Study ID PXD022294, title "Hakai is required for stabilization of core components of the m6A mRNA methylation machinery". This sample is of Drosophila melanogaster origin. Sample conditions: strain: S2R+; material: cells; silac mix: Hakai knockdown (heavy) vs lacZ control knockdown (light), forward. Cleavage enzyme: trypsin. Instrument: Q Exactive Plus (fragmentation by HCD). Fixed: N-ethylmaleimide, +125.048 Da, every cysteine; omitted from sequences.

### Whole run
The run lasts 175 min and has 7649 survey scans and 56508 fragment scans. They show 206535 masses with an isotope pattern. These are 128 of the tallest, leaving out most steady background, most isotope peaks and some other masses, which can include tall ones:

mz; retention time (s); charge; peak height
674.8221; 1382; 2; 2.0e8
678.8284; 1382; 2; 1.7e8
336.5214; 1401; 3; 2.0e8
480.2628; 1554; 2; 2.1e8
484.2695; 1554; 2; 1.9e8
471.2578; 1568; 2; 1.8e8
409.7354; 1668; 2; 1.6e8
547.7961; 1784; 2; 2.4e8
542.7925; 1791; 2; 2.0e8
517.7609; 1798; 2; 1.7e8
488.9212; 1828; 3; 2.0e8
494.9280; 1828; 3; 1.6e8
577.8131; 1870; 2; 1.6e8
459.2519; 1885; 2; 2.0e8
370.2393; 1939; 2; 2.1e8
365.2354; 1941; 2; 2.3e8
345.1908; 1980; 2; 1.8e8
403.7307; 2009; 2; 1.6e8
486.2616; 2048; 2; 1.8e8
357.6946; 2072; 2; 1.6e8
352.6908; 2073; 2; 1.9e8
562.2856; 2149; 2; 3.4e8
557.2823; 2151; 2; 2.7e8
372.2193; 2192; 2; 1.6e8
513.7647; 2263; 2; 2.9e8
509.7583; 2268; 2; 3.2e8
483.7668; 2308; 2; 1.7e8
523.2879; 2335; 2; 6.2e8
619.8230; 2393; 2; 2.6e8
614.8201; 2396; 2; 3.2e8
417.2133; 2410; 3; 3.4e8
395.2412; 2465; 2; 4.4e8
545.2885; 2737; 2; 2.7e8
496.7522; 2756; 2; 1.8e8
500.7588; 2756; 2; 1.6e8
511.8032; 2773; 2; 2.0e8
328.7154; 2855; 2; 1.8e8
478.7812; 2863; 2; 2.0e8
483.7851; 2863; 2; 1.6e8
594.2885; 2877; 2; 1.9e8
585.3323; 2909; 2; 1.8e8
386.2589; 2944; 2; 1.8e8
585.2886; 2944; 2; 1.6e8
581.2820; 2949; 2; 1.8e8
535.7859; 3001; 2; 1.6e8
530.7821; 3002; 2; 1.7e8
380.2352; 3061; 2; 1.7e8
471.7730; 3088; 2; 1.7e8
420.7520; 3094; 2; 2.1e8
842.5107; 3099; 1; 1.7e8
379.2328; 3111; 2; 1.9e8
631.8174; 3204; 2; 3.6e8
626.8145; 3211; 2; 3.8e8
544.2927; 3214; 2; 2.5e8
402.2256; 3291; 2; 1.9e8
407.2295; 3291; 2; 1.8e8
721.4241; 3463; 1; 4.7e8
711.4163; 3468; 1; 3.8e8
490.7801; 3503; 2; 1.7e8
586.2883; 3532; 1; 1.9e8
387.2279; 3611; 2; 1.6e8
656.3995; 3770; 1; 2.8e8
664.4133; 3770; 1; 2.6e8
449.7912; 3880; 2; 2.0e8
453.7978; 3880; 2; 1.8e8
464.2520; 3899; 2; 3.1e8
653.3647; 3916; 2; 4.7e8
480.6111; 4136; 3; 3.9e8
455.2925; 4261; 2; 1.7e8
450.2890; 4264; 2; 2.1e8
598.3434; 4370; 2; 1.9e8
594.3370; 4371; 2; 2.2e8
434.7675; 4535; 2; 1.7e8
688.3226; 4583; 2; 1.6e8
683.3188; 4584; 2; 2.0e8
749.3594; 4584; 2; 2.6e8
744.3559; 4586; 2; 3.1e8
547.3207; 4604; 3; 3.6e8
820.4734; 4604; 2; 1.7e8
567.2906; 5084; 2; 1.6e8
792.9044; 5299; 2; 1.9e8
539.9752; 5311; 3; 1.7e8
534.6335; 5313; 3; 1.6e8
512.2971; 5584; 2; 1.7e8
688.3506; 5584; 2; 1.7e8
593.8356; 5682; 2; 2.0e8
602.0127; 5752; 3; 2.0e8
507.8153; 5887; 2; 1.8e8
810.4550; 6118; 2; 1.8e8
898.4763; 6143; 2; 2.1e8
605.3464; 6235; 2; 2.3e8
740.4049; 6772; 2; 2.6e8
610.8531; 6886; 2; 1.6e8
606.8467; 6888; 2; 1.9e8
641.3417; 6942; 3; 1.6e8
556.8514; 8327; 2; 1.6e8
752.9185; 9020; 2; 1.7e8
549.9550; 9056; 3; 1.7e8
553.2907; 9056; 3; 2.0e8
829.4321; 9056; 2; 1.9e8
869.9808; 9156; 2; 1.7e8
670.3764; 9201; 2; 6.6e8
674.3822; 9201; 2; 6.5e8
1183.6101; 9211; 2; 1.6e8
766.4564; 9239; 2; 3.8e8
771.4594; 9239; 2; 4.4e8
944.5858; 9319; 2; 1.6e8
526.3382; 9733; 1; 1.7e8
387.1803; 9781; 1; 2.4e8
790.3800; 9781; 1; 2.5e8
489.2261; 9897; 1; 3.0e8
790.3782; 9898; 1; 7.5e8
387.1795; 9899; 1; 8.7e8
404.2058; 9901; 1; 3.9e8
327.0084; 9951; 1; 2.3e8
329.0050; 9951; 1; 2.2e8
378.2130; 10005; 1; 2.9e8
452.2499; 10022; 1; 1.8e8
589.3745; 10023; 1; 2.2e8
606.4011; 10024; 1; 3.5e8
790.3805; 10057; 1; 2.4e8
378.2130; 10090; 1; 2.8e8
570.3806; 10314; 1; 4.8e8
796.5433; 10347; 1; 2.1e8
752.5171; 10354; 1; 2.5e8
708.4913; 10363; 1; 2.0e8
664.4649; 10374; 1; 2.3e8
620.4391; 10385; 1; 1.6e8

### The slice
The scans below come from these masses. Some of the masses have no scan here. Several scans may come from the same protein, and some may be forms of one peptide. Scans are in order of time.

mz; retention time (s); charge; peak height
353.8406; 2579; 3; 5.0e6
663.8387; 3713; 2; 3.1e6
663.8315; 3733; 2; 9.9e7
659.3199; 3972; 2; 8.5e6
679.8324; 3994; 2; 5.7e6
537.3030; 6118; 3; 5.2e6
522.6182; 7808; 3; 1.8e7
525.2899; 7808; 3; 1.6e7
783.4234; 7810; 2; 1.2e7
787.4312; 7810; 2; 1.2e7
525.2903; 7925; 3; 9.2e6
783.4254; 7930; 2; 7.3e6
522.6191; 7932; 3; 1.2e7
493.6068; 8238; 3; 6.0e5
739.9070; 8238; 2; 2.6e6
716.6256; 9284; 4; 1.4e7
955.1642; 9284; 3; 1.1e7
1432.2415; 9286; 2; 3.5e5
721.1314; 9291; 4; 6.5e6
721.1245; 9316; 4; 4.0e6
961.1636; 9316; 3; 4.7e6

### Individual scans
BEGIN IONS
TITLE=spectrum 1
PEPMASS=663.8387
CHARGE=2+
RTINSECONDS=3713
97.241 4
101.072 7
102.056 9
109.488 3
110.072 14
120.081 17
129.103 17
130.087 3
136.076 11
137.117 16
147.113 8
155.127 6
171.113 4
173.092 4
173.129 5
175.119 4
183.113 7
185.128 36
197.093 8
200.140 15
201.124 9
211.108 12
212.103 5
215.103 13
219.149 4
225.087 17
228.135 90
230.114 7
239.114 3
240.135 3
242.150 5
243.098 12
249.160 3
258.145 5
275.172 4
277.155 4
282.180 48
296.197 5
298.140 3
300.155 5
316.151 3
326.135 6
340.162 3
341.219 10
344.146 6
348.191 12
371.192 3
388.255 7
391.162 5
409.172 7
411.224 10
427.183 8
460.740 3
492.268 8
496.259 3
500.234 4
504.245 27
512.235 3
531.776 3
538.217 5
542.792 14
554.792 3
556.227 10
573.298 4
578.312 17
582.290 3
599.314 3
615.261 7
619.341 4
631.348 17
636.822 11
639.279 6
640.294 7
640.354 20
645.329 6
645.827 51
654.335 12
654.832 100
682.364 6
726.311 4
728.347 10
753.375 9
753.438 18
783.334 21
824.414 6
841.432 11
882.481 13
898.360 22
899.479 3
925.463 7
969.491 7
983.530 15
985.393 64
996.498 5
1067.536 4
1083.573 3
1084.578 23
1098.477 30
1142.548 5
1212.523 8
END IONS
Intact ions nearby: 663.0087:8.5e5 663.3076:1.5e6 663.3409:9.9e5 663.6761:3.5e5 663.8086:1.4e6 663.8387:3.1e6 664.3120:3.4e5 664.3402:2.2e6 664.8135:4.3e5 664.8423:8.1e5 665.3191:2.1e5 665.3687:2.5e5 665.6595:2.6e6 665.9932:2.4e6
Labelled peaks: 185.128 [y1], 300.155 [y2], 371.192 [y3], 500.234 [y4], 615.261 [y5], 728.347 [y6], 841.432 [y7], 969.491 [y8], 230.114 [b3], 599.314 [b6], 212.103 [b3-18], 340.162 [b4-18], 582.290 [b6-17], 101.072 [a2], 654.832 [parent-18^2+], 102.056 [imm(E)]
Peptide: GATQQILDEADR[Label:13C(6)15N(4)] [high]
Source protein: T-complex protein 1 subunit beta (CCT2, Q9W392)

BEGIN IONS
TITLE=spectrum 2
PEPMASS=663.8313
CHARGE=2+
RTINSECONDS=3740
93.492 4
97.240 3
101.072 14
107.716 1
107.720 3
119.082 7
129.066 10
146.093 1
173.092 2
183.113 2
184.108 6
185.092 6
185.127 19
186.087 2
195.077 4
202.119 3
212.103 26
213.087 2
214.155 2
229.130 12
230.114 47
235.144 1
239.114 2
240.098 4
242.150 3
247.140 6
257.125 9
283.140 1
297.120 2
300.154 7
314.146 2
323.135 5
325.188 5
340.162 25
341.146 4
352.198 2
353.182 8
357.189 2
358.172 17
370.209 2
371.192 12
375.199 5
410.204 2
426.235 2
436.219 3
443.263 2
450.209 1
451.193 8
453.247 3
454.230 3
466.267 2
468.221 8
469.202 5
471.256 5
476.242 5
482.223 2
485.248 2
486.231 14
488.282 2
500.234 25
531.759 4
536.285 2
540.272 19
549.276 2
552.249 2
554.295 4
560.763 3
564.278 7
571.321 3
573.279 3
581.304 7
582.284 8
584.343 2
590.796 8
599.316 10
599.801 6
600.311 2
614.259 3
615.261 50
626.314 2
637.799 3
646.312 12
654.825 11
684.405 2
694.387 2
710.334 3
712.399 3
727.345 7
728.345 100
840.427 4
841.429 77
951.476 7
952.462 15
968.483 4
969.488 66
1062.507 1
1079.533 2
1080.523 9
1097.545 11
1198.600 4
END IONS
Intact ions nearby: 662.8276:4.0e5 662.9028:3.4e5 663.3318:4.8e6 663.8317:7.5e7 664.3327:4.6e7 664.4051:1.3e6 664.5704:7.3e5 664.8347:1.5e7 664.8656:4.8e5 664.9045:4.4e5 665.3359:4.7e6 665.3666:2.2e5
The same precursor as scan 1 and at about the same time. Shared peaks include that scan's y1, y2, y3, y4, y5, y6, y7 and y8.
Labelled peaks: 185.127 [y1], 300.154 [y2], 371.192 [y3], 500.234 [y4], 615.261 [y5], 728.345 [y6], 841.429 [y7], 969.488 [y8], 485.248 [y8^2+], 1097.545 [y9], 549.276 [y9^2+], 1198.600 [y10], 599.801 [y10^2+], 129.066 [b2], 230.114 [b3], 358.172 [b4], 486.231 [b5], 599.316 [b6], 712.399 [b7], 353.182 [y3-18], 482.223 [y4-18], 710.334 [y6-18], 951.476 [y8-18], 952.462 [y8-17], 476.242 [y8-18^2+], 1079.533 [y9-18], 1080.523 [y9-17], 540.272 [y9-18^2+], 590.796 [y10-18^2+], 626.314 [y11-18^2+], 212.103 [b3-18], 340.162 [b4-18], 341.146 [b4-17], 468.221 [b5-18], 469.202 [b5-17], 581.304 [b6-18], 582.284 [b6-17], 694.387 [b7-18], 101.072 [a2], 202.119 [a3], 571.321 [a6], 684.405 [a7], 654.825 [parent-18^2+], 173.092 [internal AT], 214.155 [internal QI-28], 229.130 [internal QQ-28], 242.150 [internal QI], 257.125 [internal QQ], 370.209 [internal QQI], 471.256 [internal TQQI]
Peptide: GATQQILDEADR[Label:13C(6)15N(4)] [very high]
Source protein: T-complex protein 1 subunit beta (CCT2, Q9W392)

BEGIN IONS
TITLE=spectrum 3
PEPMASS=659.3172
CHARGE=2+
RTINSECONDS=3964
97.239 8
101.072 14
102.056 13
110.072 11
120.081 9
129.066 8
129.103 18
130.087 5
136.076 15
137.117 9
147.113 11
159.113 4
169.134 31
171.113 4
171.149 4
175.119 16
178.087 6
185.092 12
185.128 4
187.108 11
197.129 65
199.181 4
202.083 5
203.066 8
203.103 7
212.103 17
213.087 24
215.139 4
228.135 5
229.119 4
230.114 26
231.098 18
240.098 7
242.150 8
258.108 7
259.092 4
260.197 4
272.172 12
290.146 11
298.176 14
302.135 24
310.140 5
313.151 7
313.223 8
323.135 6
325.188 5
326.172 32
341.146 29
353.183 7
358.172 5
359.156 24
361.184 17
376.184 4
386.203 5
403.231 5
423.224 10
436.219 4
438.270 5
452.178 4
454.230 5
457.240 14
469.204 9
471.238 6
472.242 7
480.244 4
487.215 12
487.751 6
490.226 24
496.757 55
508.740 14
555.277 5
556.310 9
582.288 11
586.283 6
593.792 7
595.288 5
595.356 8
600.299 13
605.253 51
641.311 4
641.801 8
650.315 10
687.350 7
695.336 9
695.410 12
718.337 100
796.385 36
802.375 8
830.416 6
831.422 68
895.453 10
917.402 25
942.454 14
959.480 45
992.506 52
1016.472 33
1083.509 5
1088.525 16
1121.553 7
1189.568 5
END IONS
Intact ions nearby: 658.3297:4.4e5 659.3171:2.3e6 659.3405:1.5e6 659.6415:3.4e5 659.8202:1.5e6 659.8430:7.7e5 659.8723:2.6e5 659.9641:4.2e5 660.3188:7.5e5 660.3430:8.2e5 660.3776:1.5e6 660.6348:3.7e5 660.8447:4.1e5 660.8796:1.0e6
Relative to scan 2, this peptide measures about 9.03 Da lighter. Recurring here: scan 2's b2 and b3. Moved by the same mass, divided by the ion's charge: scan 2's y9 to 1088.525, y10 to 1189.568, y10^2+ to 595.288.
Labelled peaks: 175.119 [y1], 290.146 [y2], 361.184 [y3], 490.226 [y4], 605.253 [y5], 718.337 [y6], 831.422 [y7], 959.480 [y8], 480.244 [y8^2+], 1088.525 [y9], 1189.568 [y10], 595.288 [y10^2+], 129.066 [b2], 230.114 [b3], 359.156 [b4], 487.215 [b5], 600.299 [b6], 942.454 [y8-17], 471.238 [y8-18^2+], 586.283 [y10-18^2+], 212.103 [b3-18], 341.146 [b4-18], 469.204 [b5-18], 582.288 [b6-18], 101.072 [a2], 650.315 [parent-18^2+], 302.135 [internal ATQ[Deamidated]], 472.242 [internal TQ[Deamidated]QI], 102.056 [imm(E)]
Peptide: GATQ[Deamidated]QILDEADR [very high]
Source protein: T-complex protein 1 subunit beta (CCT2, Q9W392)

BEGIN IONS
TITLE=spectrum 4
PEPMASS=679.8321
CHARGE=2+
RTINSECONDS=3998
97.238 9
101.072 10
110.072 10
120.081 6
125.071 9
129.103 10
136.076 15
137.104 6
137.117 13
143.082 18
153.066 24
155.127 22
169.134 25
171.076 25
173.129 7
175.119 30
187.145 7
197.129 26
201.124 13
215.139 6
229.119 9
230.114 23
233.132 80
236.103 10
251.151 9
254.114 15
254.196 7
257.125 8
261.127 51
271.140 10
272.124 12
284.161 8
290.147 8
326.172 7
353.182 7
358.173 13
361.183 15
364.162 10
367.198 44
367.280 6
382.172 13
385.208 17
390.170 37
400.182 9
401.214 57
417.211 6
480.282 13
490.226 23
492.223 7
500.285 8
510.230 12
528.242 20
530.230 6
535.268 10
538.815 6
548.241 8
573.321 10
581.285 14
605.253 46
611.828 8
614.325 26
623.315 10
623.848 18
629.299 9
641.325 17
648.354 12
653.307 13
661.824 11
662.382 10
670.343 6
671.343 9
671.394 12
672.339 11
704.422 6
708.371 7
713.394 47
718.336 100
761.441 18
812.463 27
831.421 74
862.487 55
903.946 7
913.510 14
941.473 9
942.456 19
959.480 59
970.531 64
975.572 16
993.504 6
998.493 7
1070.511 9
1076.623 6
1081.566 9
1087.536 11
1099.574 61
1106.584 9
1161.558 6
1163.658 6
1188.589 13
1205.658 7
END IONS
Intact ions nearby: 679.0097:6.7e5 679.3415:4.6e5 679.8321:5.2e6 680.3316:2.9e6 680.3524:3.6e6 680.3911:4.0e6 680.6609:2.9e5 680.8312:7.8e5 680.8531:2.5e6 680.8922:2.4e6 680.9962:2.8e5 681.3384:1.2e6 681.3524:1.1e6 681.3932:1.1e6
Against scan 3, this peptide measures about 41.03 Da heavier. The peaks in common include that scan's y1, y2, y3, y4, y5, y6, y7 and y8. Shifted by that mass: scan 3's b4 to 400.182, b5 to 528.242, b6 to 641.325.
Labelled peaks: 175.119 [y1], 290.147 [y2], 361.183 [y3], 490.226 [y4], 605.253 [y5], 718.336 [y6], 831.421 [y7], 959.480 [y8], 1087.536 [y9], 1188.589 [y10], 171.076 [b2], 272.124 [b3], 400.182 [b4], 528.242 [b5], 641.325 [b6], 941.473 [y8-18], 942.456 [y8-17], 1070.511 [y9-17], 535.268 [y9-18^2+], 153.066 [b2-18], 254.114 [b3-18], 382.172 [b4-18], 510.230 [b5-18], 623.315 [b6-18], 143.082 [a2], 358.173 [internal TQQ], 101.072 [imm(Q)]
Peptide: [Acetyl]-GATQQILDEADR [moderate]
Source protein: T-complex protein 1 subunit beta (CCT2, Q9W392), if the peptide is right

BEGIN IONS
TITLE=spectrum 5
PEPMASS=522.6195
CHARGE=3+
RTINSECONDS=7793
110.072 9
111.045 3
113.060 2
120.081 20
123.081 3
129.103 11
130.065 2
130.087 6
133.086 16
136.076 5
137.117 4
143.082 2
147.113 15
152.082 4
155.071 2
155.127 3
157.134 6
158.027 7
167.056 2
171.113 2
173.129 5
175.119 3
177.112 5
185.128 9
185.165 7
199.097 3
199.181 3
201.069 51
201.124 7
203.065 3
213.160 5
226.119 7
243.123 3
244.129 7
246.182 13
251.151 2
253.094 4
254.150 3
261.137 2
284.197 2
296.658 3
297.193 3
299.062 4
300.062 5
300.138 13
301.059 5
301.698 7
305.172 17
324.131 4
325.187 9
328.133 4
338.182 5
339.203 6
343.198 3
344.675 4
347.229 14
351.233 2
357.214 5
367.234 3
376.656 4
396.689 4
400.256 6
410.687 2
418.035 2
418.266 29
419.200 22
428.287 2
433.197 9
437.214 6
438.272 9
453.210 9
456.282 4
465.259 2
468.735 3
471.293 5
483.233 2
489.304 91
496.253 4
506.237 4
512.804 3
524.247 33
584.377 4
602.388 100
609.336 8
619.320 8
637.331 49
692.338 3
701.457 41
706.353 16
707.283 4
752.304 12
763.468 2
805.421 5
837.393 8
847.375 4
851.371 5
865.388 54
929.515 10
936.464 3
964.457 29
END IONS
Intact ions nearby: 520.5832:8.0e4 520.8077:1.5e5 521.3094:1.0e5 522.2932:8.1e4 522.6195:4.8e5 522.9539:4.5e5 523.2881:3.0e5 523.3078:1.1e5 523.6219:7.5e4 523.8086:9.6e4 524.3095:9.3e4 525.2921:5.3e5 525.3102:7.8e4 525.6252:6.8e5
Labelled peaks: 147.113 [y1], 246.182 [y2], 347.229 [y3], 418.266 [y4], 489.304 [y5], 602.388 [y6], 301.698 [y6^2+], 701.457 [y7], 351.233 [y7^2+], 929.515 [y8], 465.259 [y8^2+], 201.124 [b2], 338.182 [b3], 453.210 [b4], 524.247 [b5], 637.331 [b6], 865.388 [b7], 433.197 [b7^2+], 964.457 [b8], 129.103 [y1-18], 130.087 [y1-17], 400.256 [y4-18], 471.293 [y5-18], 584.377 [y6-18], 506.237 [b5-18], 619.320 [b6-18], 847.375 [b7-18], 173.129 [a2], 496.253 [a5], 609.336 [a6], 837.393 [a7], 936.464 [a8], 143.082 [internal AA], 157.134 [internal AL-28], 185.128 [internal AL], 185.165 [internal VL-28], 213.160 [internal VL], 226.119 [internal AAT-18], 244.129 [internal AAT], 251.151 [internal LH], 253.094 [internal HD], 284.197 [internal VLA], 300.138 [internal CV-28], 324.131 [internal HDA], 328.133 [internal CV], 343.198 [internal AATV], 357.214 [internal LAAT], 437.214 [internal LHDA], 110.072 [imm(H)]
Peptide: SLHDALCVLAATVK [very high]
Source protein: T-complex protein 1 subunit beta (CCT2, Q9W392)

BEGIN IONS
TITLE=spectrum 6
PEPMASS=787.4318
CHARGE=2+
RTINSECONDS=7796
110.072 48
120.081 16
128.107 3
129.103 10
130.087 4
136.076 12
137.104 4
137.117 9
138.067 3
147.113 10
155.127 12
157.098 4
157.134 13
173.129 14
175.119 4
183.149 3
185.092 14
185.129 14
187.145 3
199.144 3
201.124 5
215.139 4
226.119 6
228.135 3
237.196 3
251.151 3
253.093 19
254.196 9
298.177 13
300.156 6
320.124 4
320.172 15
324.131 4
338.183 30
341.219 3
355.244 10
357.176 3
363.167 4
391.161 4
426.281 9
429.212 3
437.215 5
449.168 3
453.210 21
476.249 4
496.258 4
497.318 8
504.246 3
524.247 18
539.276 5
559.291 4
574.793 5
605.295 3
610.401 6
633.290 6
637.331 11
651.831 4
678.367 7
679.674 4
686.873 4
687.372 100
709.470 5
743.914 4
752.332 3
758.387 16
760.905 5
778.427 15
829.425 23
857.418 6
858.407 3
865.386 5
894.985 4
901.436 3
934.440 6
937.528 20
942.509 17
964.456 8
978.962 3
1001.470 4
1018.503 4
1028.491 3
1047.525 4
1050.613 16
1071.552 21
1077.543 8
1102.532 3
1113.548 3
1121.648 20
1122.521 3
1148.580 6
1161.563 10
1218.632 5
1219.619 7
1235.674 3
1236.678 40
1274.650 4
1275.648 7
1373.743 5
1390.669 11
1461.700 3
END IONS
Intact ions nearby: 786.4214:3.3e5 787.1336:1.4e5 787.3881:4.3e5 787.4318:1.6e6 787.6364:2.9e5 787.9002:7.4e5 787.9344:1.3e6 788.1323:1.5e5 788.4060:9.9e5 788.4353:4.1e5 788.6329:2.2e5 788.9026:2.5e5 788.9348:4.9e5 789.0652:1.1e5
Compared with scan 5, the neutral mass is about 8.01 Da heavier. Shared peaks include scan 5's b2, b3, b4, b5, b6, b7 and b8. Moved by the same mass: scan 5's y1 to 155.127, y2 to 254.196, y3 to 355.244, y4 to 426.281, y5 to 497.318.
Labelled peaks: 155.127 [y1], 254.196 [y2], 355.244 [y3], 426.281 [y4], 497.318 [y5], 610.401 [y6], 709.470 [y7], 937.528 [y8], 1050.613 [y9], 1121.648 [y10], 1236.678 [y11], 1373.743 [y12], 687.372 [y12^2+], 743.914 [y13^2+], 201.124 [b2], 338.183 [b3], 453.210 [b4], 524.247 [b5], 637.331 [b6], 865.386 [b7], 964.456 [b8], 1077.543 [b9], 539.276 [b9^2+], 1148.580 [b10], 574.793 [b10^2+], 1219.619 [b11], 137.117 [y1-18], 678.367 [y12-18^2+], 320.172 [b3-18], 651.831 [b12-18^2+], 173.129 [a2], 778.427 [parent-18^2+], 157.134 [internal AL-28], 185.129 [internal AL], 251.151 [internal LH], 253.093 [internal HD], 300.156 [internal DAL], 324.131 [internal HDA], 437.215 [internal LHDA], 110.072 [imm(H)]
Peptide: SLHDALCVLAATVK[Label:13C(6)15N(2)] [very high]
Source protein: T-complex protein 1 subunit beta (CCT2, Q9W392)

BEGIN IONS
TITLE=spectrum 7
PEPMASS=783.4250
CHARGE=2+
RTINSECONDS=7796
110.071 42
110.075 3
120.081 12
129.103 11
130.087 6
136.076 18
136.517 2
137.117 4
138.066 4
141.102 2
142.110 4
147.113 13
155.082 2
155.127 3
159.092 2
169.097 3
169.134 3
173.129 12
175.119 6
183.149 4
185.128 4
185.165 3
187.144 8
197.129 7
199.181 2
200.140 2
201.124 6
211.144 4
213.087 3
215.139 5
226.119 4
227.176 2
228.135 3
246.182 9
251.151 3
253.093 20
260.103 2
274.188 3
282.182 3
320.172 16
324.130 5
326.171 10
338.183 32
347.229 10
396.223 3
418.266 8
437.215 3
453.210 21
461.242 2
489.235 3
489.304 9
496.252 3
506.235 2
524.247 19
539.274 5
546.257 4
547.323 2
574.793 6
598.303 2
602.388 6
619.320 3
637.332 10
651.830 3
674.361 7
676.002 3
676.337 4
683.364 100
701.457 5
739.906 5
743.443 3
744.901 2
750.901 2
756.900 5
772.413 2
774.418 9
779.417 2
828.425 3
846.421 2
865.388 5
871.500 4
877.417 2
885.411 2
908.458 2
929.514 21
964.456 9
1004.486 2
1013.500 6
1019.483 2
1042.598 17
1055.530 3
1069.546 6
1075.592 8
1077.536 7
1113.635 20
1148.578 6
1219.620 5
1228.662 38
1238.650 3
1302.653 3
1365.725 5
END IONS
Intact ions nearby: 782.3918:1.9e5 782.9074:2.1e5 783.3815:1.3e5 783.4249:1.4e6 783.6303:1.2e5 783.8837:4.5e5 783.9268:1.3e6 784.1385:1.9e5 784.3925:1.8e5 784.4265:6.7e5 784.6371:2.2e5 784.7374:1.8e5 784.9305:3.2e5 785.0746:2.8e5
The same neutral mass as scan 5, at another charge and at about the same time. Recurring here: scan 5's y1, y2, y3, y4, y5, y6, y7 and y8.
Labelled peaks: 147.113 [y1], 246.182 [y2], 347.229 [y3], 418.266 [y4], 489.304 [y5], 602.388 [y6], 701.457 [y7], 929.514 [y8], 1042.598 [y9], 1113.635 [y10], 1228.662 [y11], 1365.725 [y12], 683.364 [y12^2+], 739.906 [y13^2+], 201.124 [b2], 338.183 [b3], 453.210 [b4], 524.247 [b5], 637.332 [b6], 865.388 [b7], 964.456 [b8], 1077.536 [b9], 539.274 [b9^2+], 1148.578 [b10], 574.793 [b10^2+], 1219.620 [b11], 129.103 [y1-18], 130.087 [y1-17], 674.361 [y12-18^2+], 320.172 [b3-18], 506.235 [b5-18], 619.320 [b6-18], 1302.653 [b12-18], 651.830 [b12-18^2+], 173.129 [a2], 496.252 [a5], 774.418 [parent-18^2+], 185.128 [internal AL], 251.151 [internal LH], 253.093 [internal HD], 324.130 [internal HDA], 437.215 [internal LHDA], 110.071 [imm(H)]
Peptide: SLHDALCVLAATVK [very high]
Source protein: T-complex protein 1 subunit beta (CCT2, Q9W392)

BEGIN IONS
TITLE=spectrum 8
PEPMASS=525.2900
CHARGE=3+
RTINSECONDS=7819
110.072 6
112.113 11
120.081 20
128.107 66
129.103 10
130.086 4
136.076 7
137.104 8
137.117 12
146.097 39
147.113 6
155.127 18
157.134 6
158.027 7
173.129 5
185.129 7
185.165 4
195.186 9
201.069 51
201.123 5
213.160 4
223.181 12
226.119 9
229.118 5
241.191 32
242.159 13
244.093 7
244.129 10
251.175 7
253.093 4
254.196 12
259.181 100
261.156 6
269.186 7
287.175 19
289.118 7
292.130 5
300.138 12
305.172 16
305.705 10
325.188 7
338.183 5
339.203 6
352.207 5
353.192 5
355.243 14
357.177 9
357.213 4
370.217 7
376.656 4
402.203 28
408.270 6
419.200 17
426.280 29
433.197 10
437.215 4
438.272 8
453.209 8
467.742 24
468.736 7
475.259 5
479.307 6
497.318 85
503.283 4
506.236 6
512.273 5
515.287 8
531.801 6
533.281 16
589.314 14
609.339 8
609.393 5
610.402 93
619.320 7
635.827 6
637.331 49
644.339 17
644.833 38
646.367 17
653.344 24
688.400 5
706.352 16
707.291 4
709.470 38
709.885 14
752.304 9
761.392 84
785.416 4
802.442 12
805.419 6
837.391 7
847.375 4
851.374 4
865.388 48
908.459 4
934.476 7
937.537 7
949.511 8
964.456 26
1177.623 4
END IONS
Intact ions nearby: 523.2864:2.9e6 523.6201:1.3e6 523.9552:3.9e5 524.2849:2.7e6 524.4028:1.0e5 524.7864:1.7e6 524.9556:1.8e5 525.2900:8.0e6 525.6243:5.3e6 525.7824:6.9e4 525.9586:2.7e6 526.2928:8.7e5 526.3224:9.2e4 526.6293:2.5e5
Same neutral mass as scan 6, at another charge and at about the same time. Shared peaks include that scan's b8, y1, y2, y3, y4, y5, y6 and y7.
Labelled peaks: 155.127 [y1], 254.196 [y2], 355.243 [y3], 426.280 [y4], 497.318 [y5], 610.402 [y6], 305.705 [y6^2+], 709.470 [y7], 201.123 [b2], 338.183 [b3], 453.209 [b4], 637.331 [b6], 865.388 [b7], 433.197 [b7^2+], 964.456 [b8], 137.117 [y1-18], 408.270 [y4-18], 479.307 [y5-18], 506.236 [b5-18], 619.320 [b6-18], 847.375 [b7-18], 173.129 [a2], 609.339 [a6], 837.391 [a7], 226.119 [internal AAT-18], 244.129 [internal AAT], 357.213 [internal LAAT], 437.215 [internal LHDA], 110.072 [imm(H)]
Peptide: SLHDALCVLAATVK[Label:13C(6)15N(2)] [very high]
Source protein: T-complex protein 1 subunit beta (CCT2, Q9W392)

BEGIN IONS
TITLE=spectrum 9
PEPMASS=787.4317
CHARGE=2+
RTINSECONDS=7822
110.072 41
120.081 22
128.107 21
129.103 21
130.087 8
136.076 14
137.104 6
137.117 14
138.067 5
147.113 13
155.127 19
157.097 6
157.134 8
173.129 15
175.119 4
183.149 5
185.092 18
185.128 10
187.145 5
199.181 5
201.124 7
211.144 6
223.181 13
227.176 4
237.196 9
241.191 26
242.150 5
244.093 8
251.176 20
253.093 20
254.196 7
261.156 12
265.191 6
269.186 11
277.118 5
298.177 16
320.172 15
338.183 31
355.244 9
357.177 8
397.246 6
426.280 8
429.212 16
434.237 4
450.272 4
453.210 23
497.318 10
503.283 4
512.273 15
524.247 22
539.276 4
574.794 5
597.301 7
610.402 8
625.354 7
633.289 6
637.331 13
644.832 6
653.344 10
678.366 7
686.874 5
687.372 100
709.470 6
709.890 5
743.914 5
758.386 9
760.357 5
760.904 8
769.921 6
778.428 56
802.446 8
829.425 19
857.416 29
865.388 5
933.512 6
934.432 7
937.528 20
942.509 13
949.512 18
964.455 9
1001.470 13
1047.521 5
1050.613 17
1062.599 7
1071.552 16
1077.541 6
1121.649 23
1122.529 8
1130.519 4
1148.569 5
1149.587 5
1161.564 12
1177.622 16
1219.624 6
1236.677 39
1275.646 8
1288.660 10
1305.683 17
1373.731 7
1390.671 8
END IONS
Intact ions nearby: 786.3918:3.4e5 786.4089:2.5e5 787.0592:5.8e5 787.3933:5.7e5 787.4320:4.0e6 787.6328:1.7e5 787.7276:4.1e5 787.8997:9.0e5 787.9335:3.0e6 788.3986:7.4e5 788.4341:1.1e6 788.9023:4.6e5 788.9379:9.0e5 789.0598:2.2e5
The same precursor as scan 6 and at about the same time. Recurring here: that scan's y7, y8, y9, y10, y11, y12, y12^2+ and y13^2+.
Labelled peaks: 155.127 [y1], 254.196 [y2], 355.244 [y3], 426.280 [y4], 497.318 [y5], 610.402 [y6], 709.470 [y7], 937.528 [y8], 1050.613 [y9], 1121.649 [y10], 1236.677 [y11], 1373.731 [y12], 687.372 [y12^2+], 743.914 [y13^2+], 201.124 [b2], 338.183 [b3], 453.210 [b4], 524.247 [b5], 637.331 [b6], 865.388 [b7], 964.455 [b8], 1077.541 [b9], 539.276 [b9^2+], 1148.569 [b10], 574.794 [b10^2+], 1219.624 [b11], 137.117 [y1-18], 678.366 [y12-18^2+], 320.172 [b3-18], 173.129 [a2], 778.428 [parent-18^2+], 157.134 [internal AL-28], 185.128 [internal AL], 253.093 [internal HD], 110.072 [imm(H)]
Peptide: SLHDALCVLAATVK[Label:13C(6)15N(2)] [very high]
Source protein: T-complex protein 1 subunit beta (CCT2, Q9W392)

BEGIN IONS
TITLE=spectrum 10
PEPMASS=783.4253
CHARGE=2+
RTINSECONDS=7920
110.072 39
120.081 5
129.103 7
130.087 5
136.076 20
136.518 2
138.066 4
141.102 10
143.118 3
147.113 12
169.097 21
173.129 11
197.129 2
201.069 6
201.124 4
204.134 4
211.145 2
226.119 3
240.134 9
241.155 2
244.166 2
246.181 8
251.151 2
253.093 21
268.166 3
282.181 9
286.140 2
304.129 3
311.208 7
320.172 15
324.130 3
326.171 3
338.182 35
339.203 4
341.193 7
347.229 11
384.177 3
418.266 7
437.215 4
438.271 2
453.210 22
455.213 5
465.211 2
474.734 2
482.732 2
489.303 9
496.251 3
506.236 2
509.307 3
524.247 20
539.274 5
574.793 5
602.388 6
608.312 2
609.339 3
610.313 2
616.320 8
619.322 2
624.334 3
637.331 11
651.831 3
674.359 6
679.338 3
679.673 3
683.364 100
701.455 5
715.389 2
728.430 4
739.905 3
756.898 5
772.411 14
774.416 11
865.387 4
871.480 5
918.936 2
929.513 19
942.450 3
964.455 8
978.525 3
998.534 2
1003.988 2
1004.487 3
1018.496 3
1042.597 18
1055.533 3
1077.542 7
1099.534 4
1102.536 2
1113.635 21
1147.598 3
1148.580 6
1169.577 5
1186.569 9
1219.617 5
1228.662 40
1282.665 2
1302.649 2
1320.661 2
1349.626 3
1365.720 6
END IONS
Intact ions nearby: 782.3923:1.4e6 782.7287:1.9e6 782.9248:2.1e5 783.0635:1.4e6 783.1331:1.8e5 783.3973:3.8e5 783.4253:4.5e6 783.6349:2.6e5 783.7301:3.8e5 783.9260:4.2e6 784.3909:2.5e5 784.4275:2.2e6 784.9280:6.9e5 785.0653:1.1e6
Same precursor as scan 7, but 2 min later. Recurring here: that scan's y7, y8, y9, y10, y11, y12, y12^2+ and y13^2+.
Labelled peaks: 147.113 [y1], 246.181 [y2], 347.229 [y3], 418.266 [y4], 489.303 [y5], 602.388 [y6], 701.455 [y7], 929.513 [y8], 1042.597 [y9], 1113.635 [y10], 1228.662 [y11], 1365.720 [y12], 683.364 [y12^2+], 739.905 [y13^2+], 201.124 [b2], 338.182 [b3], 453.210 [b4], 524.247 [b5], 637.331 [b6], 865.387 [b7], 964.455 [b8], 482.732 [b8^2+], 1077.542 [b9], 539.274 [b9^2+], 1148.580 [b10], 574.793 [b10^2+], 1219.617 [b11], 610.313 [b11^2+], 1320.661 [b12], 129.103 [y1-18], 130.087 [y1-17], 674.359 [y12-18^2+], 320.172 [b3-18], 506.236 [b5-18], 619.322 [b6-18], 1302.649 [b12-18], 651.831 [b12-18^2+], 173.129 [a2], 496.251 [a5], 609.339 [a6], 774.416 [parent-18^2+], 251.151 [internal LH], 253.093 [internal HD], 324.130 [internal HDA], 437.215 [internal LHDA], 110.072 [imm(H)]
Peptide: SLHDALCVLAATVK [very high]
Source protein: T-complex protein 1 subunit beta (CCT2, Q9W392)
Apparently also in the isolation window: APAVGIDLGTTYSCVGVFQHGK, 3+, precursor 782.39. Ions: 169.097 [b2], 204.134 [y2], 240.134 [b3], 339.203 [b4], 341.193 [y3], 509.307 [b6], 616.320 [y5], 624.334 [b7], 715.389 [y6], 772.411 [y7], 871.480 [y8], 1099.534 [y9], 1186.569 [y10], 1349.626 [y11]

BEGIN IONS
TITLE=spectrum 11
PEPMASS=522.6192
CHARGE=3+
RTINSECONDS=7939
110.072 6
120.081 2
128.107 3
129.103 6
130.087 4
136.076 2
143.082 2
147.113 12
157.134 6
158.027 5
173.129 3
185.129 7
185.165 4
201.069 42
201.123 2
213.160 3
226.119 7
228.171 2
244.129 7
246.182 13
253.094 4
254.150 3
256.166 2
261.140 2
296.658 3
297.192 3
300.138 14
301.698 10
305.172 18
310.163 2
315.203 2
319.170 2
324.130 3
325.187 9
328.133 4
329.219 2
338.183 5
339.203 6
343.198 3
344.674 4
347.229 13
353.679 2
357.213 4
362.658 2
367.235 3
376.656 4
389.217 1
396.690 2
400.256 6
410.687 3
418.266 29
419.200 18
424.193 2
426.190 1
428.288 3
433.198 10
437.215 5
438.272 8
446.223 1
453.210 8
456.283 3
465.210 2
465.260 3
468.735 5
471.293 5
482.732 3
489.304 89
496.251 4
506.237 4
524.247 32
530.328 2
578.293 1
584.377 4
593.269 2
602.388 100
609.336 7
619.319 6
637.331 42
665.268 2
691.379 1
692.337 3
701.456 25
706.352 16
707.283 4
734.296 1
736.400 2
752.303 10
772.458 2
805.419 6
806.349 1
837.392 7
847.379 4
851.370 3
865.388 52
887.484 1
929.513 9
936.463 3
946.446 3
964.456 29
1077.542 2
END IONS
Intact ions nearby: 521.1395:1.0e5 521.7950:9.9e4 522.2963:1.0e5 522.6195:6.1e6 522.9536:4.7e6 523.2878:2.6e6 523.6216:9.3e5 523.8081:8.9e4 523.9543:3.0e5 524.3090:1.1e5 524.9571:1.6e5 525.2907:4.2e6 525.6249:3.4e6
Same neutral mass as scan 10, at another charge and at about the same time. Recurring here: that scan's y1, y2, y3, y4, y5, y6, y7 and y8.
Labelled peaks: 147.113 [y1], 246.182 [y2], 347.229 [y3], 418.266 [y4], 489.304 [y5], 602.388 [y6], 301.698 [y6^2+], 701.456 [y7], 929.513 [y8], 465.260 [y8^2+], 201.123 [b2], 338.183 [b3], 453.210 [b4], 524.247 [b5], 637.331 [b6], 319.170 [b6^2+], 865.388 [b7], 433.198 [b7^2+], 964.456 [b8], 482.732 [b8^2+], 1077.542 [b9], 129.103 [y1-18], 130.087 [y1-17], 228.171 [y2-18], 329.219 [y3-18], 400.256 [y4-18], 471.293 [y5-18], 584.377 [y6-18], 506.237 [b5-18], 619.319 [b6-18], 310.163 [b6-18^2+], 847.379 [b7-18], 424.193 [b7-18^2+], 946.446 [b8-18], 173.129 [a2], 496.251 [a5], 609.336 [a6], 837.392 [a7], 936.463 [a8], 143.082 [internal AA], 157.134 [internal AL-28], 185.129 [internal AL], 185.165 [internal VL-28], 213.160 [internal VL], 226.119 [internal AAT-18], 244.129 [internal AAT], 253.094 [internal HD], 256.166 [internal LAA], 300.138 [internal CV-28], 324.130 [internal HDA], 328.133 [internal CV], 343.198 [internal AATV], 357.213 [internal LAAT], 437.215 [internal LHDA], 110.072 [imm(H)]
Peptide: SLHDALCVLAATVK [very high]
Source protein: T-complex protein 1 subunit beta (CCT2, Q9W392)

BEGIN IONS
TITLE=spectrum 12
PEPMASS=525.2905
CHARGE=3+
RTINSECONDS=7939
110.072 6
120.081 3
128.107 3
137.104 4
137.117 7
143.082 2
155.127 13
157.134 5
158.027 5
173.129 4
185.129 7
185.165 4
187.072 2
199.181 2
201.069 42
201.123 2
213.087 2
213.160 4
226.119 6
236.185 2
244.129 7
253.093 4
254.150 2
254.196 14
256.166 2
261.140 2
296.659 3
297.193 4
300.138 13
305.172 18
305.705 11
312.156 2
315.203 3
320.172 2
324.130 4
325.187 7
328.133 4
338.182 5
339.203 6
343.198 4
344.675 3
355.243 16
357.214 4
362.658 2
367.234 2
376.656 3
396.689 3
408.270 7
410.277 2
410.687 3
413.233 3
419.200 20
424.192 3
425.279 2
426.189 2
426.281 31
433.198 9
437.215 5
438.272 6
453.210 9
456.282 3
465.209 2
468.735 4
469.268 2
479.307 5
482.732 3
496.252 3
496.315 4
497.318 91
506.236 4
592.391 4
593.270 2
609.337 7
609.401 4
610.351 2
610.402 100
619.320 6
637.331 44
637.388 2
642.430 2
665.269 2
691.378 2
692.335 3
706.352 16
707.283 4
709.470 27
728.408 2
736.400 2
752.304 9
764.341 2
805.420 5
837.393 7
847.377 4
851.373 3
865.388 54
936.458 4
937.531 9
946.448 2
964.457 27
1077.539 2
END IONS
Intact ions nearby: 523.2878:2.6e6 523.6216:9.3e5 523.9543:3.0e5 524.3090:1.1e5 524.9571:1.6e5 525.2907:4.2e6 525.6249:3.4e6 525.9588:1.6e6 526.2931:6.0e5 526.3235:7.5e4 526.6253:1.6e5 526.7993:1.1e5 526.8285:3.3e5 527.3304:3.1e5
Same neutral mass as scan 6, at another charge, but 2 min later. Recurring here: scan 6's y1, y2, y3, y4, y5, y6, y7 and y8.
Labelled peaks: 155.127 [y1], 254.196 [y2], 355.243 [y3], 426.281 [y4], 497.318 [y5], 610.402 [y6], 305.705 [y6^2+], 709.470 [y7], 937.531 [y8], 469.268 [y8^2+], 201.123 [b2], 338.182 [b3], 453.210 [b4], 637.331 [b6], 865.388 [b7], 433.198 [b7^2+], 964.457 [b8], 482.732 [b8^2+], 1077.539 [b9], 137.117 [y1-18], 236.185 [y2-18], 408.270 [y4-18], 479.307 [y5-18], 592.391 [y6-18], 297.193 [y6-17^2+], 320.172 [b3-18], 506.236 [b5-18], 619.320 [b6-18], 847.377 [b7-18], 424.192 [b7-18^2+], 946.448 [b8-18], 173.129 [a2], 609.337 [a6], 837.393 [a7], 936.458 [a8], 143.082 [internal AA], 157.134 [internal AL-28], 185.129 [internal AL], 185.165 [internal VL-28], 187.072 [internal DA], 213.160 [internal VL], 226.119 [internal AAT-18], 244.129 [internal AAT], 253.093 [internal HD], 256.166 [internal LAA], 300.138 [internal CV-28], 324.130 [internal HDA], 328.133 [internal CV], 343.198 [internal AATV], 357.214 [internal LAAT], 437.215 [internal LHDA], 110.072 [imm(H)]
Peptide: SLHDALCVLAATVK[Label:13C(6)15N(2)] [very high]
Source protein: T-complex protein 1 subunit beta (CCT2, Q9W392)

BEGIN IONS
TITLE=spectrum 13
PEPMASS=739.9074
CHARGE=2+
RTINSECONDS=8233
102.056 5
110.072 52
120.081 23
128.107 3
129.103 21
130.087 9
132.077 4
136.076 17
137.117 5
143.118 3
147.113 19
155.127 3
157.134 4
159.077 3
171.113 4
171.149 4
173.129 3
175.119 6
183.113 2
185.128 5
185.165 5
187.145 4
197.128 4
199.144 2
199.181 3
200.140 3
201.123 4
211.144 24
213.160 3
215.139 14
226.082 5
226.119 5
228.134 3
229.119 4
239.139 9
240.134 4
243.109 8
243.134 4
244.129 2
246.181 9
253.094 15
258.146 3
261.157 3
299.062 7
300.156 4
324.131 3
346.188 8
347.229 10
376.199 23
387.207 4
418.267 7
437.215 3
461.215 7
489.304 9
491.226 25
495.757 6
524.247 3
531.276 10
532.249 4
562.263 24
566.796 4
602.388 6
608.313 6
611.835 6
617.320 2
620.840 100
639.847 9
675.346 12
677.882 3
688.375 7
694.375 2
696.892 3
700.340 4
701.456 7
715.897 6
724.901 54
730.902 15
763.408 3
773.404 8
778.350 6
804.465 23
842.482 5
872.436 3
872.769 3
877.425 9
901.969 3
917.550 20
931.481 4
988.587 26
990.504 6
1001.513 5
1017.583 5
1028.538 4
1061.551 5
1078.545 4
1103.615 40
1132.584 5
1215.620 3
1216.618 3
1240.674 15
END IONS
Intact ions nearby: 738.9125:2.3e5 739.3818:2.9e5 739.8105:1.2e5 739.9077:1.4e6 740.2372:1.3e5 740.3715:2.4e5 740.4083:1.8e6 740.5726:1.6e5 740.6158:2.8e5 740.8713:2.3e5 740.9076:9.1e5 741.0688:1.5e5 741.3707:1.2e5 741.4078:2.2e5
Compared with scan 7, this peptide measures about 87.04 Da lighter. Recurring here: that scan's y1, y2, y3, y4, y5, y6 and y7. Shifted by that mass, divided by the ion's charge: that scan's b5 to 437.215 (b4 here), b7 to 778.350 (b6 here), b8 to 877.425 (b7 here), b9 to 990.504 (b8 here), b9^2+ to 495.757 (b8^2+ here).
Labelled peaks: 147.113 [y1], 246.181 [y2], 347.229 [y3], 418.267 [y4], 489.304 [y5], 602.388 [y6], 701.456 [y7], 437.215 [b4], 778.350 [b6], 877.425 [b7], 990.504 [b8], 495.757 [b8^2+], 1061.551 [b9], 531.276 [b9^2+], 1132.584 [b10], 566.796 [b10^2+], 617.320 [b11^2+], 129.103 [y1-18], 130.087 [y1-17], 1215.620 [b11-18], 608.313 [b11-18^2+], 730.902 [parent-18^2+], 226.119 [internal AAT-18], 244.129 [internal AAT], 300.156 [internal DAL], 324.131 [internal HDA], 110.072 [imm(H)], 1216.618 [b11-18 M+1]
Peptide: LHDALCVLAATVK [very high]
Source protein: T-complex protein 1 subunit beta (CCT2, Q9W392)

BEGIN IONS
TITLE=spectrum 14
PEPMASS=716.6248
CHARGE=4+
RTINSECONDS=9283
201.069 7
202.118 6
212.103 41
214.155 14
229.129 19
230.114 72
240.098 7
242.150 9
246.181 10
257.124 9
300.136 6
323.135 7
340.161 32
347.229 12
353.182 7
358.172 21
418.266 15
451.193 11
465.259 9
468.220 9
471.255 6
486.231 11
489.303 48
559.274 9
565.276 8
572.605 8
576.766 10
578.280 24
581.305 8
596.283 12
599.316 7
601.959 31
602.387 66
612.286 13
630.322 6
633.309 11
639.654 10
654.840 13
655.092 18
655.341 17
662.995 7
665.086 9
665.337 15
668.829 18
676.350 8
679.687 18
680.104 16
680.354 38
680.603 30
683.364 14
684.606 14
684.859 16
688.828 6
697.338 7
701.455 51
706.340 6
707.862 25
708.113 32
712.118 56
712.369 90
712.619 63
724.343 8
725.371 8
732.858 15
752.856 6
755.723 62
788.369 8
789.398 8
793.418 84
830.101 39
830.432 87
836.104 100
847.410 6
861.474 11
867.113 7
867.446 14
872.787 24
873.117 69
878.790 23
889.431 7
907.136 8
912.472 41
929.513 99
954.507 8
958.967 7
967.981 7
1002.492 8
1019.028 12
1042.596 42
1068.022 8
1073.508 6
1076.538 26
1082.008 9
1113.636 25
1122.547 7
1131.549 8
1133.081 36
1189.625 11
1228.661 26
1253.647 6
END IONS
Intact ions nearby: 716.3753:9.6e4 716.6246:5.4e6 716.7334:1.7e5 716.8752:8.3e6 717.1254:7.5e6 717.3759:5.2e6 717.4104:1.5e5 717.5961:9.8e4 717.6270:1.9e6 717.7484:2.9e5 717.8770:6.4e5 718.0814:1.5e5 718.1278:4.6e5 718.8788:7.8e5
Relative to scan 5, the neutral mass is about 1297.63 Da heavier. Recurring here: that scan's y2, y3, y4, y5, y6, y7, y8 and y8^2+. Shifted by that mass, divided by the ion's charge: that scan's b7^2+ to 1082.008 (b19^2+ here).
Labelled peaks: 246.181 [y2], 347.229 [y3], 418.266 [y4], 489.303 [y5], 602.387 [y6], 701.455 [y7], 929.513 [y8], 465.259 [y8^2+], 1042.596 [y9], 1113.636 [y10], 1228.661 [y11], 683.364 [y12^2+], 861.474 [y15^2+], 954.507 [y17^2+], 1019.028 [y18^2+], 679.687 [y18^3+], 1076.538 [y19^2+], 1133.081 [y20^2+], 755.723 [y20^3+], 1189.625 [y21^2+], 793.418 [y21^3+], 1253.647 [y22^2+], 836.104 [y22^3+], 878.790 [y23^3+], 912.472 [y24^3+], 684.606 [y24^4+], 230.114 [b3], 358.172 [b4], 486.231 [b5], 599.316 [b6], 967.981 [b18^2+], 1082.008 [b19^2+], 1131.549 [b20^2+], 1068.022 [y19-17^2+], 212.103 [b3-18], 340.161 [b4-18], 468.220 [b5-18], 581.305 [b6-18], 1122.547 [b20-18^2+], 202.118 [a3], 712.118 [parent-18^4+], 712.369 [parent-17^4+], 214.155 [internal QI-28], 229.129 [internal QQ-28], 242.150 [internal QI], 257.124 [internal QQ], 471.255 [internal TQQI], 684.859 [y24^4+ M+1], 712.619 [parent-17^4+ M+1]
Peptide: GATQQILDEADRSLHDALCVLAATVK [very high]
Source protein: T-complex protein 1 subunit beta (CCT2, Q9W392)

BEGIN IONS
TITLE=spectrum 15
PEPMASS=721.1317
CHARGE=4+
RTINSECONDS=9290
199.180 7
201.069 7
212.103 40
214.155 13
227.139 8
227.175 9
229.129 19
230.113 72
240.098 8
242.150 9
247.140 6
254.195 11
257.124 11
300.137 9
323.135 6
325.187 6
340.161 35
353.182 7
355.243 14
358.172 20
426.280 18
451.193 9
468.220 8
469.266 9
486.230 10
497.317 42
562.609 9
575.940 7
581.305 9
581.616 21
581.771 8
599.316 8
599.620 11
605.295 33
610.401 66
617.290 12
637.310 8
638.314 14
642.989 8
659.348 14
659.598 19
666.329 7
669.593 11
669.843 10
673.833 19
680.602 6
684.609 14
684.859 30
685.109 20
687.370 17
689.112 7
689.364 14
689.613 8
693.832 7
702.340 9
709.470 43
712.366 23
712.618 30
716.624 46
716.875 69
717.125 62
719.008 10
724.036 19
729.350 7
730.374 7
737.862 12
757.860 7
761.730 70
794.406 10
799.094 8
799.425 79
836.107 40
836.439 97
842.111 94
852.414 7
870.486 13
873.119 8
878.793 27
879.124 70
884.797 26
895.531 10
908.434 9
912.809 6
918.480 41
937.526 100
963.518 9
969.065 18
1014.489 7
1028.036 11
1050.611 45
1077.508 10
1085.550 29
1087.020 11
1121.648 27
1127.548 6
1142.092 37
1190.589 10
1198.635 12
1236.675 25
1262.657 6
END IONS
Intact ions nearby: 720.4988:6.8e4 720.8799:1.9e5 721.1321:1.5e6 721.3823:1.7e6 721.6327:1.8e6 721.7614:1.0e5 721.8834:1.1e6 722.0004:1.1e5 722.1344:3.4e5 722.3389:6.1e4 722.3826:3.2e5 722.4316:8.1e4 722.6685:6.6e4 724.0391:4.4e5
Compared with scan 14, this peptide measures about 18.03 Da heavier. Recurring here: scan 14's b3, b4, b5 and b6. Shifted by that mass, divided by the ion's charge: scan 14's y15^2+ to 870.486, y17^2+ to 963.518, y18^2+ to 1028.036, y19^2+ to 1085.550, y20^2+ to 1142.092.
Labelled peaks: 254.195 [y2], 355.243 [y3], 426.280 [y4], 497.317 [y5], 610.401 [y6], 709.470 [y7], 937.526 [y8], 469.266 [y8^2+], 1050.611 [y9], 1121.648 [y10], 1236.675 [y11], 687.370 [y12^2+], 870.486 [y15^2+], 963.518 [y17^2+], 1028.036 [y18^2+], 1085.550 [y19^2+], 724.036 [y19^3+], 1142.092 [y20^2+], 761.730 [y20^3+], 1198.635 [y21^2+], 799.425 [y21^3+], 1262.657 [y22^2+], 842.111 [y22^3+], 884.797 [y23^3+], 918.480 [y24^3+], 689.112 [y24^4+], 230.113 [b3], 358.172 [b4], 486.230 [b5], 599.316 [b6], 1087.020 [b19^2+], 212.103 [b3-18], 340.161 [b4-18], 468.220 [b5-18], 581.305 [b6-18], 1127.548 [b20-18^2+], 716.624 [parent-18^4+], 716.875 [parent-17^4+], 199.180 [internal IL-28], 214.155 [internal QI-28], 227.175 [internal IL], 229.129 [internal QQ-28], 242.150 [internal QI], 257.124 [internal QQ], 353.182 [internal ADR[Label:13C(6)15N(4)]], 689.364 [y24^4+ M+1], 689.613 [y24^4+ M+2], 717.125 [parent-17^4+ M+1]
Peptide: GATQQILDEADR[Label:13C(6)15N(4)]SLHDALCVLAATVK[Label:13C(6)15N(2)] [very high]
Source protein: T-complex protein 1 subunit beta (CCT2, Q9W392)

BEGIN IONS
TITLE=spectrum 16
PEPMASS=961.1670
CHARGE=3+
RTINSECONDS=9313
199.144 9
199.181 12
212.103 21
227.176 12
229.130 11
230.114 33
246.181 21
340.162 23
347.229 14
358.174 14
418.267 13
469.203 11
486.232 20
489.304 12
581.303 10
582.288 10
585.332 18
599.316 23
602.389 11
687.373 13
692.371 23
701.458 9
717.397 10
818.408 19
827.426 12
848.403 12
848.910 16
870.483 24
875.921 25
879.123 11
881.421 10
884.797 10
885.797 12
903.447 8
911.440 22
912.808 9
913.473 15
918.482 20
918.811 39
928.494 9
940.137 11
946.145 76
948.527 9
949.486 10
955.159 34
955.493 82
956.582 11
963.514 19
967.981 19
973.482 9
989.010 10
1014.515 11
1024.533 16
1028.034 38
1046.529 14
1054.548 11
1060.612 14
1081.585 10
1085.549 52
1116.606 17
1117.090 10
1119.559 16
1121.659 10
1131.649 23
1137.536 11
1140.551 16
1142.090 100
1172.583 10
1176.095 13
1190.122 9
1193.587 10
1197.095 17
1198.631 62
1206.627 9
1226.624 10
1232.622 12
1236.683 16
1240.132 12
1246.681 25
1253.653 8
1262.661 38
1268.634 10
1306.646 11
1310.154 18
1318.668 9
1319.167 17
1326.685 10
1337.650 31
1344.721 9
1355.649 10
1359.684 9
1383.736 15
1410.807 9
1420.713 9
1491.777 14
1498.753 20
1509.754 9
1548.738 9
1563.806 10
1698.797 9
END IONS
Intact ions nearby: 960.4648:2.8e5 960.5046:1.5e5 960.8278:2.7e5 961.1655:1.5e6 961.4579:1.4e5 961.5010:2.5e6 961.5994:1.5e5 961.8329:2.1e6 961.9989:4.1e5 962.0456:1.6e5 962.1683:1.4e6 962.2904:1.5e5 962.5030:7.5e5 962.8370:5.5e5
Same neutral mass as scan 15, at another charge and at about the same time. Shared peaks include scan 15's y17^2+, y18^2+, y19^2+, y20^2+, y21^2+, y22^2+, y23^3+ and y24^3+.
Labelled peaks: 1121.659 [y10], 1236.683 [y11], 687.373 [y12^2+], 870.483 [y15^2+], 963.514 [y17^2+], 1028.034 [y18^2+], 1085.549 [y19^2+], 1142.090 [y20^2+], 1198.631 [y21^2+], 1262.661 [y22^2+], 1326.685 [y23^2+], 884.797 [y23^3+], 918.482 [y24^3+], 230.114 [b3], 358.174 [b4], 486.232 [b5], 599.316 [b6], 827.426 [b8], 1190.122 [y21-17^2+], 1253.653 [y22-18^2+], 212.103 [b3-18], 340.162 [b4-18], 469.203 [b5-17], 581.303 [b6-18], 582.288 [b6-17], 955.159 [parent-18^3+], 955.493 [parent-17^3+], 918.811 [y24^3+ M+1]
Peptide: GATQQILDEADR[Label:13C(6)15N(4)]SLHDALCVLAATVK[Label:13C(6)15N(2)] [high]
Source protein: T-complex protein 1 subunit beta (CCT2, Q9W392)

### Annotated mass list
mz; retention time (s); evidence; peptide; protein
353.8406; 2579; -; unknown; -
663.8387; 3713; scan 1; GATQQILDEADR[Label:13C(6)15N(4)]; CCT2
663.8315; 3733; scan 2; GATQQILDEADR[Label:13C(6)15N(4)]; CCT2
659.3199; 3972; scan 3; GATQ[Deamidated]QILDEADR; CCT2
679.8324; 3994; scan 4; [Acetyl]-GATQQILDEADR (uncertain); CCT2, if the peptide is right
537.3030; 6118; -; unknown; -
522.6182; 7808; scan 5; SLHDALCVLAATVK; CCT2
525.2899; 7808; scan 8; SLHDALCVLAATVK[Label:13C(6)15N(2)]; CCT2
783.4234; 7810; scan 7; SLHDALCVLAATVK; CCT2
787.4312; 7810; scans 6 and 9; SLHDALCVLAATVK[Label:13C(6)15N(2)]; CCT2
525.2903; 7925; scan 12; SLHDALCVLAATVK[Label:13C(6)15N(2)]; CCT2
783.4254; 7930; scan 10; SLHDALCVLAATVK; CCT2
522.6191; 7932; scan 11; SLHDALCVLAATVK; CCT2
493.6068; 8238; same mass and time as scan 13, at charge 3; LHDALCVLAATVK; CCT2
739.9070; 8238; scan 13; LHDALCVLAATVK; CCT2
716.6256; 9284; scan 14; GATQQILDEADRSLHDALCVLAATVK; CCT2
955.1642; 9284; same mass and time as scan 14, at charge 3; GATQQILDEADRSLHDALCVLAATVK; CCT2
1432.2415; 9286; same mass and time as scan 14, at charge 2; GATQQILDEADRSLHDALCVLAATVK; CCT2
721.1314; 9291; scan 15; GATQQILDEADR[Label:13C(6)15N(4)]SLHDALCVLAATVK[Label:13C(6)15N(2)]; CCT2
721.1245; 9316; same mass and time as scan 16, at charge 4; GATQQILDEADR[Label:13C(6)15N(4)]SLHDALCVLAATVK[Label:13C(6)15N(2)]; CCT2
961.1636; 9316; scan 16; GATQQILDEADR[Label:13C(6)15N(4)]SLHDALCVLAATVK[Label:13C(6)15N(2)]; CCT2

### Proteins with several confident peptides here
- Scans 1, 2, 3, 5, 6, 7, 8, 9, 10, 11, 12, 13, 14, 15 and 16: 4 peptides of T-complex protein 1 subunit beta (CCT2, Q9W392). These scans cover residues 377-402 of its 535 residues. Scan 4 may belong here too.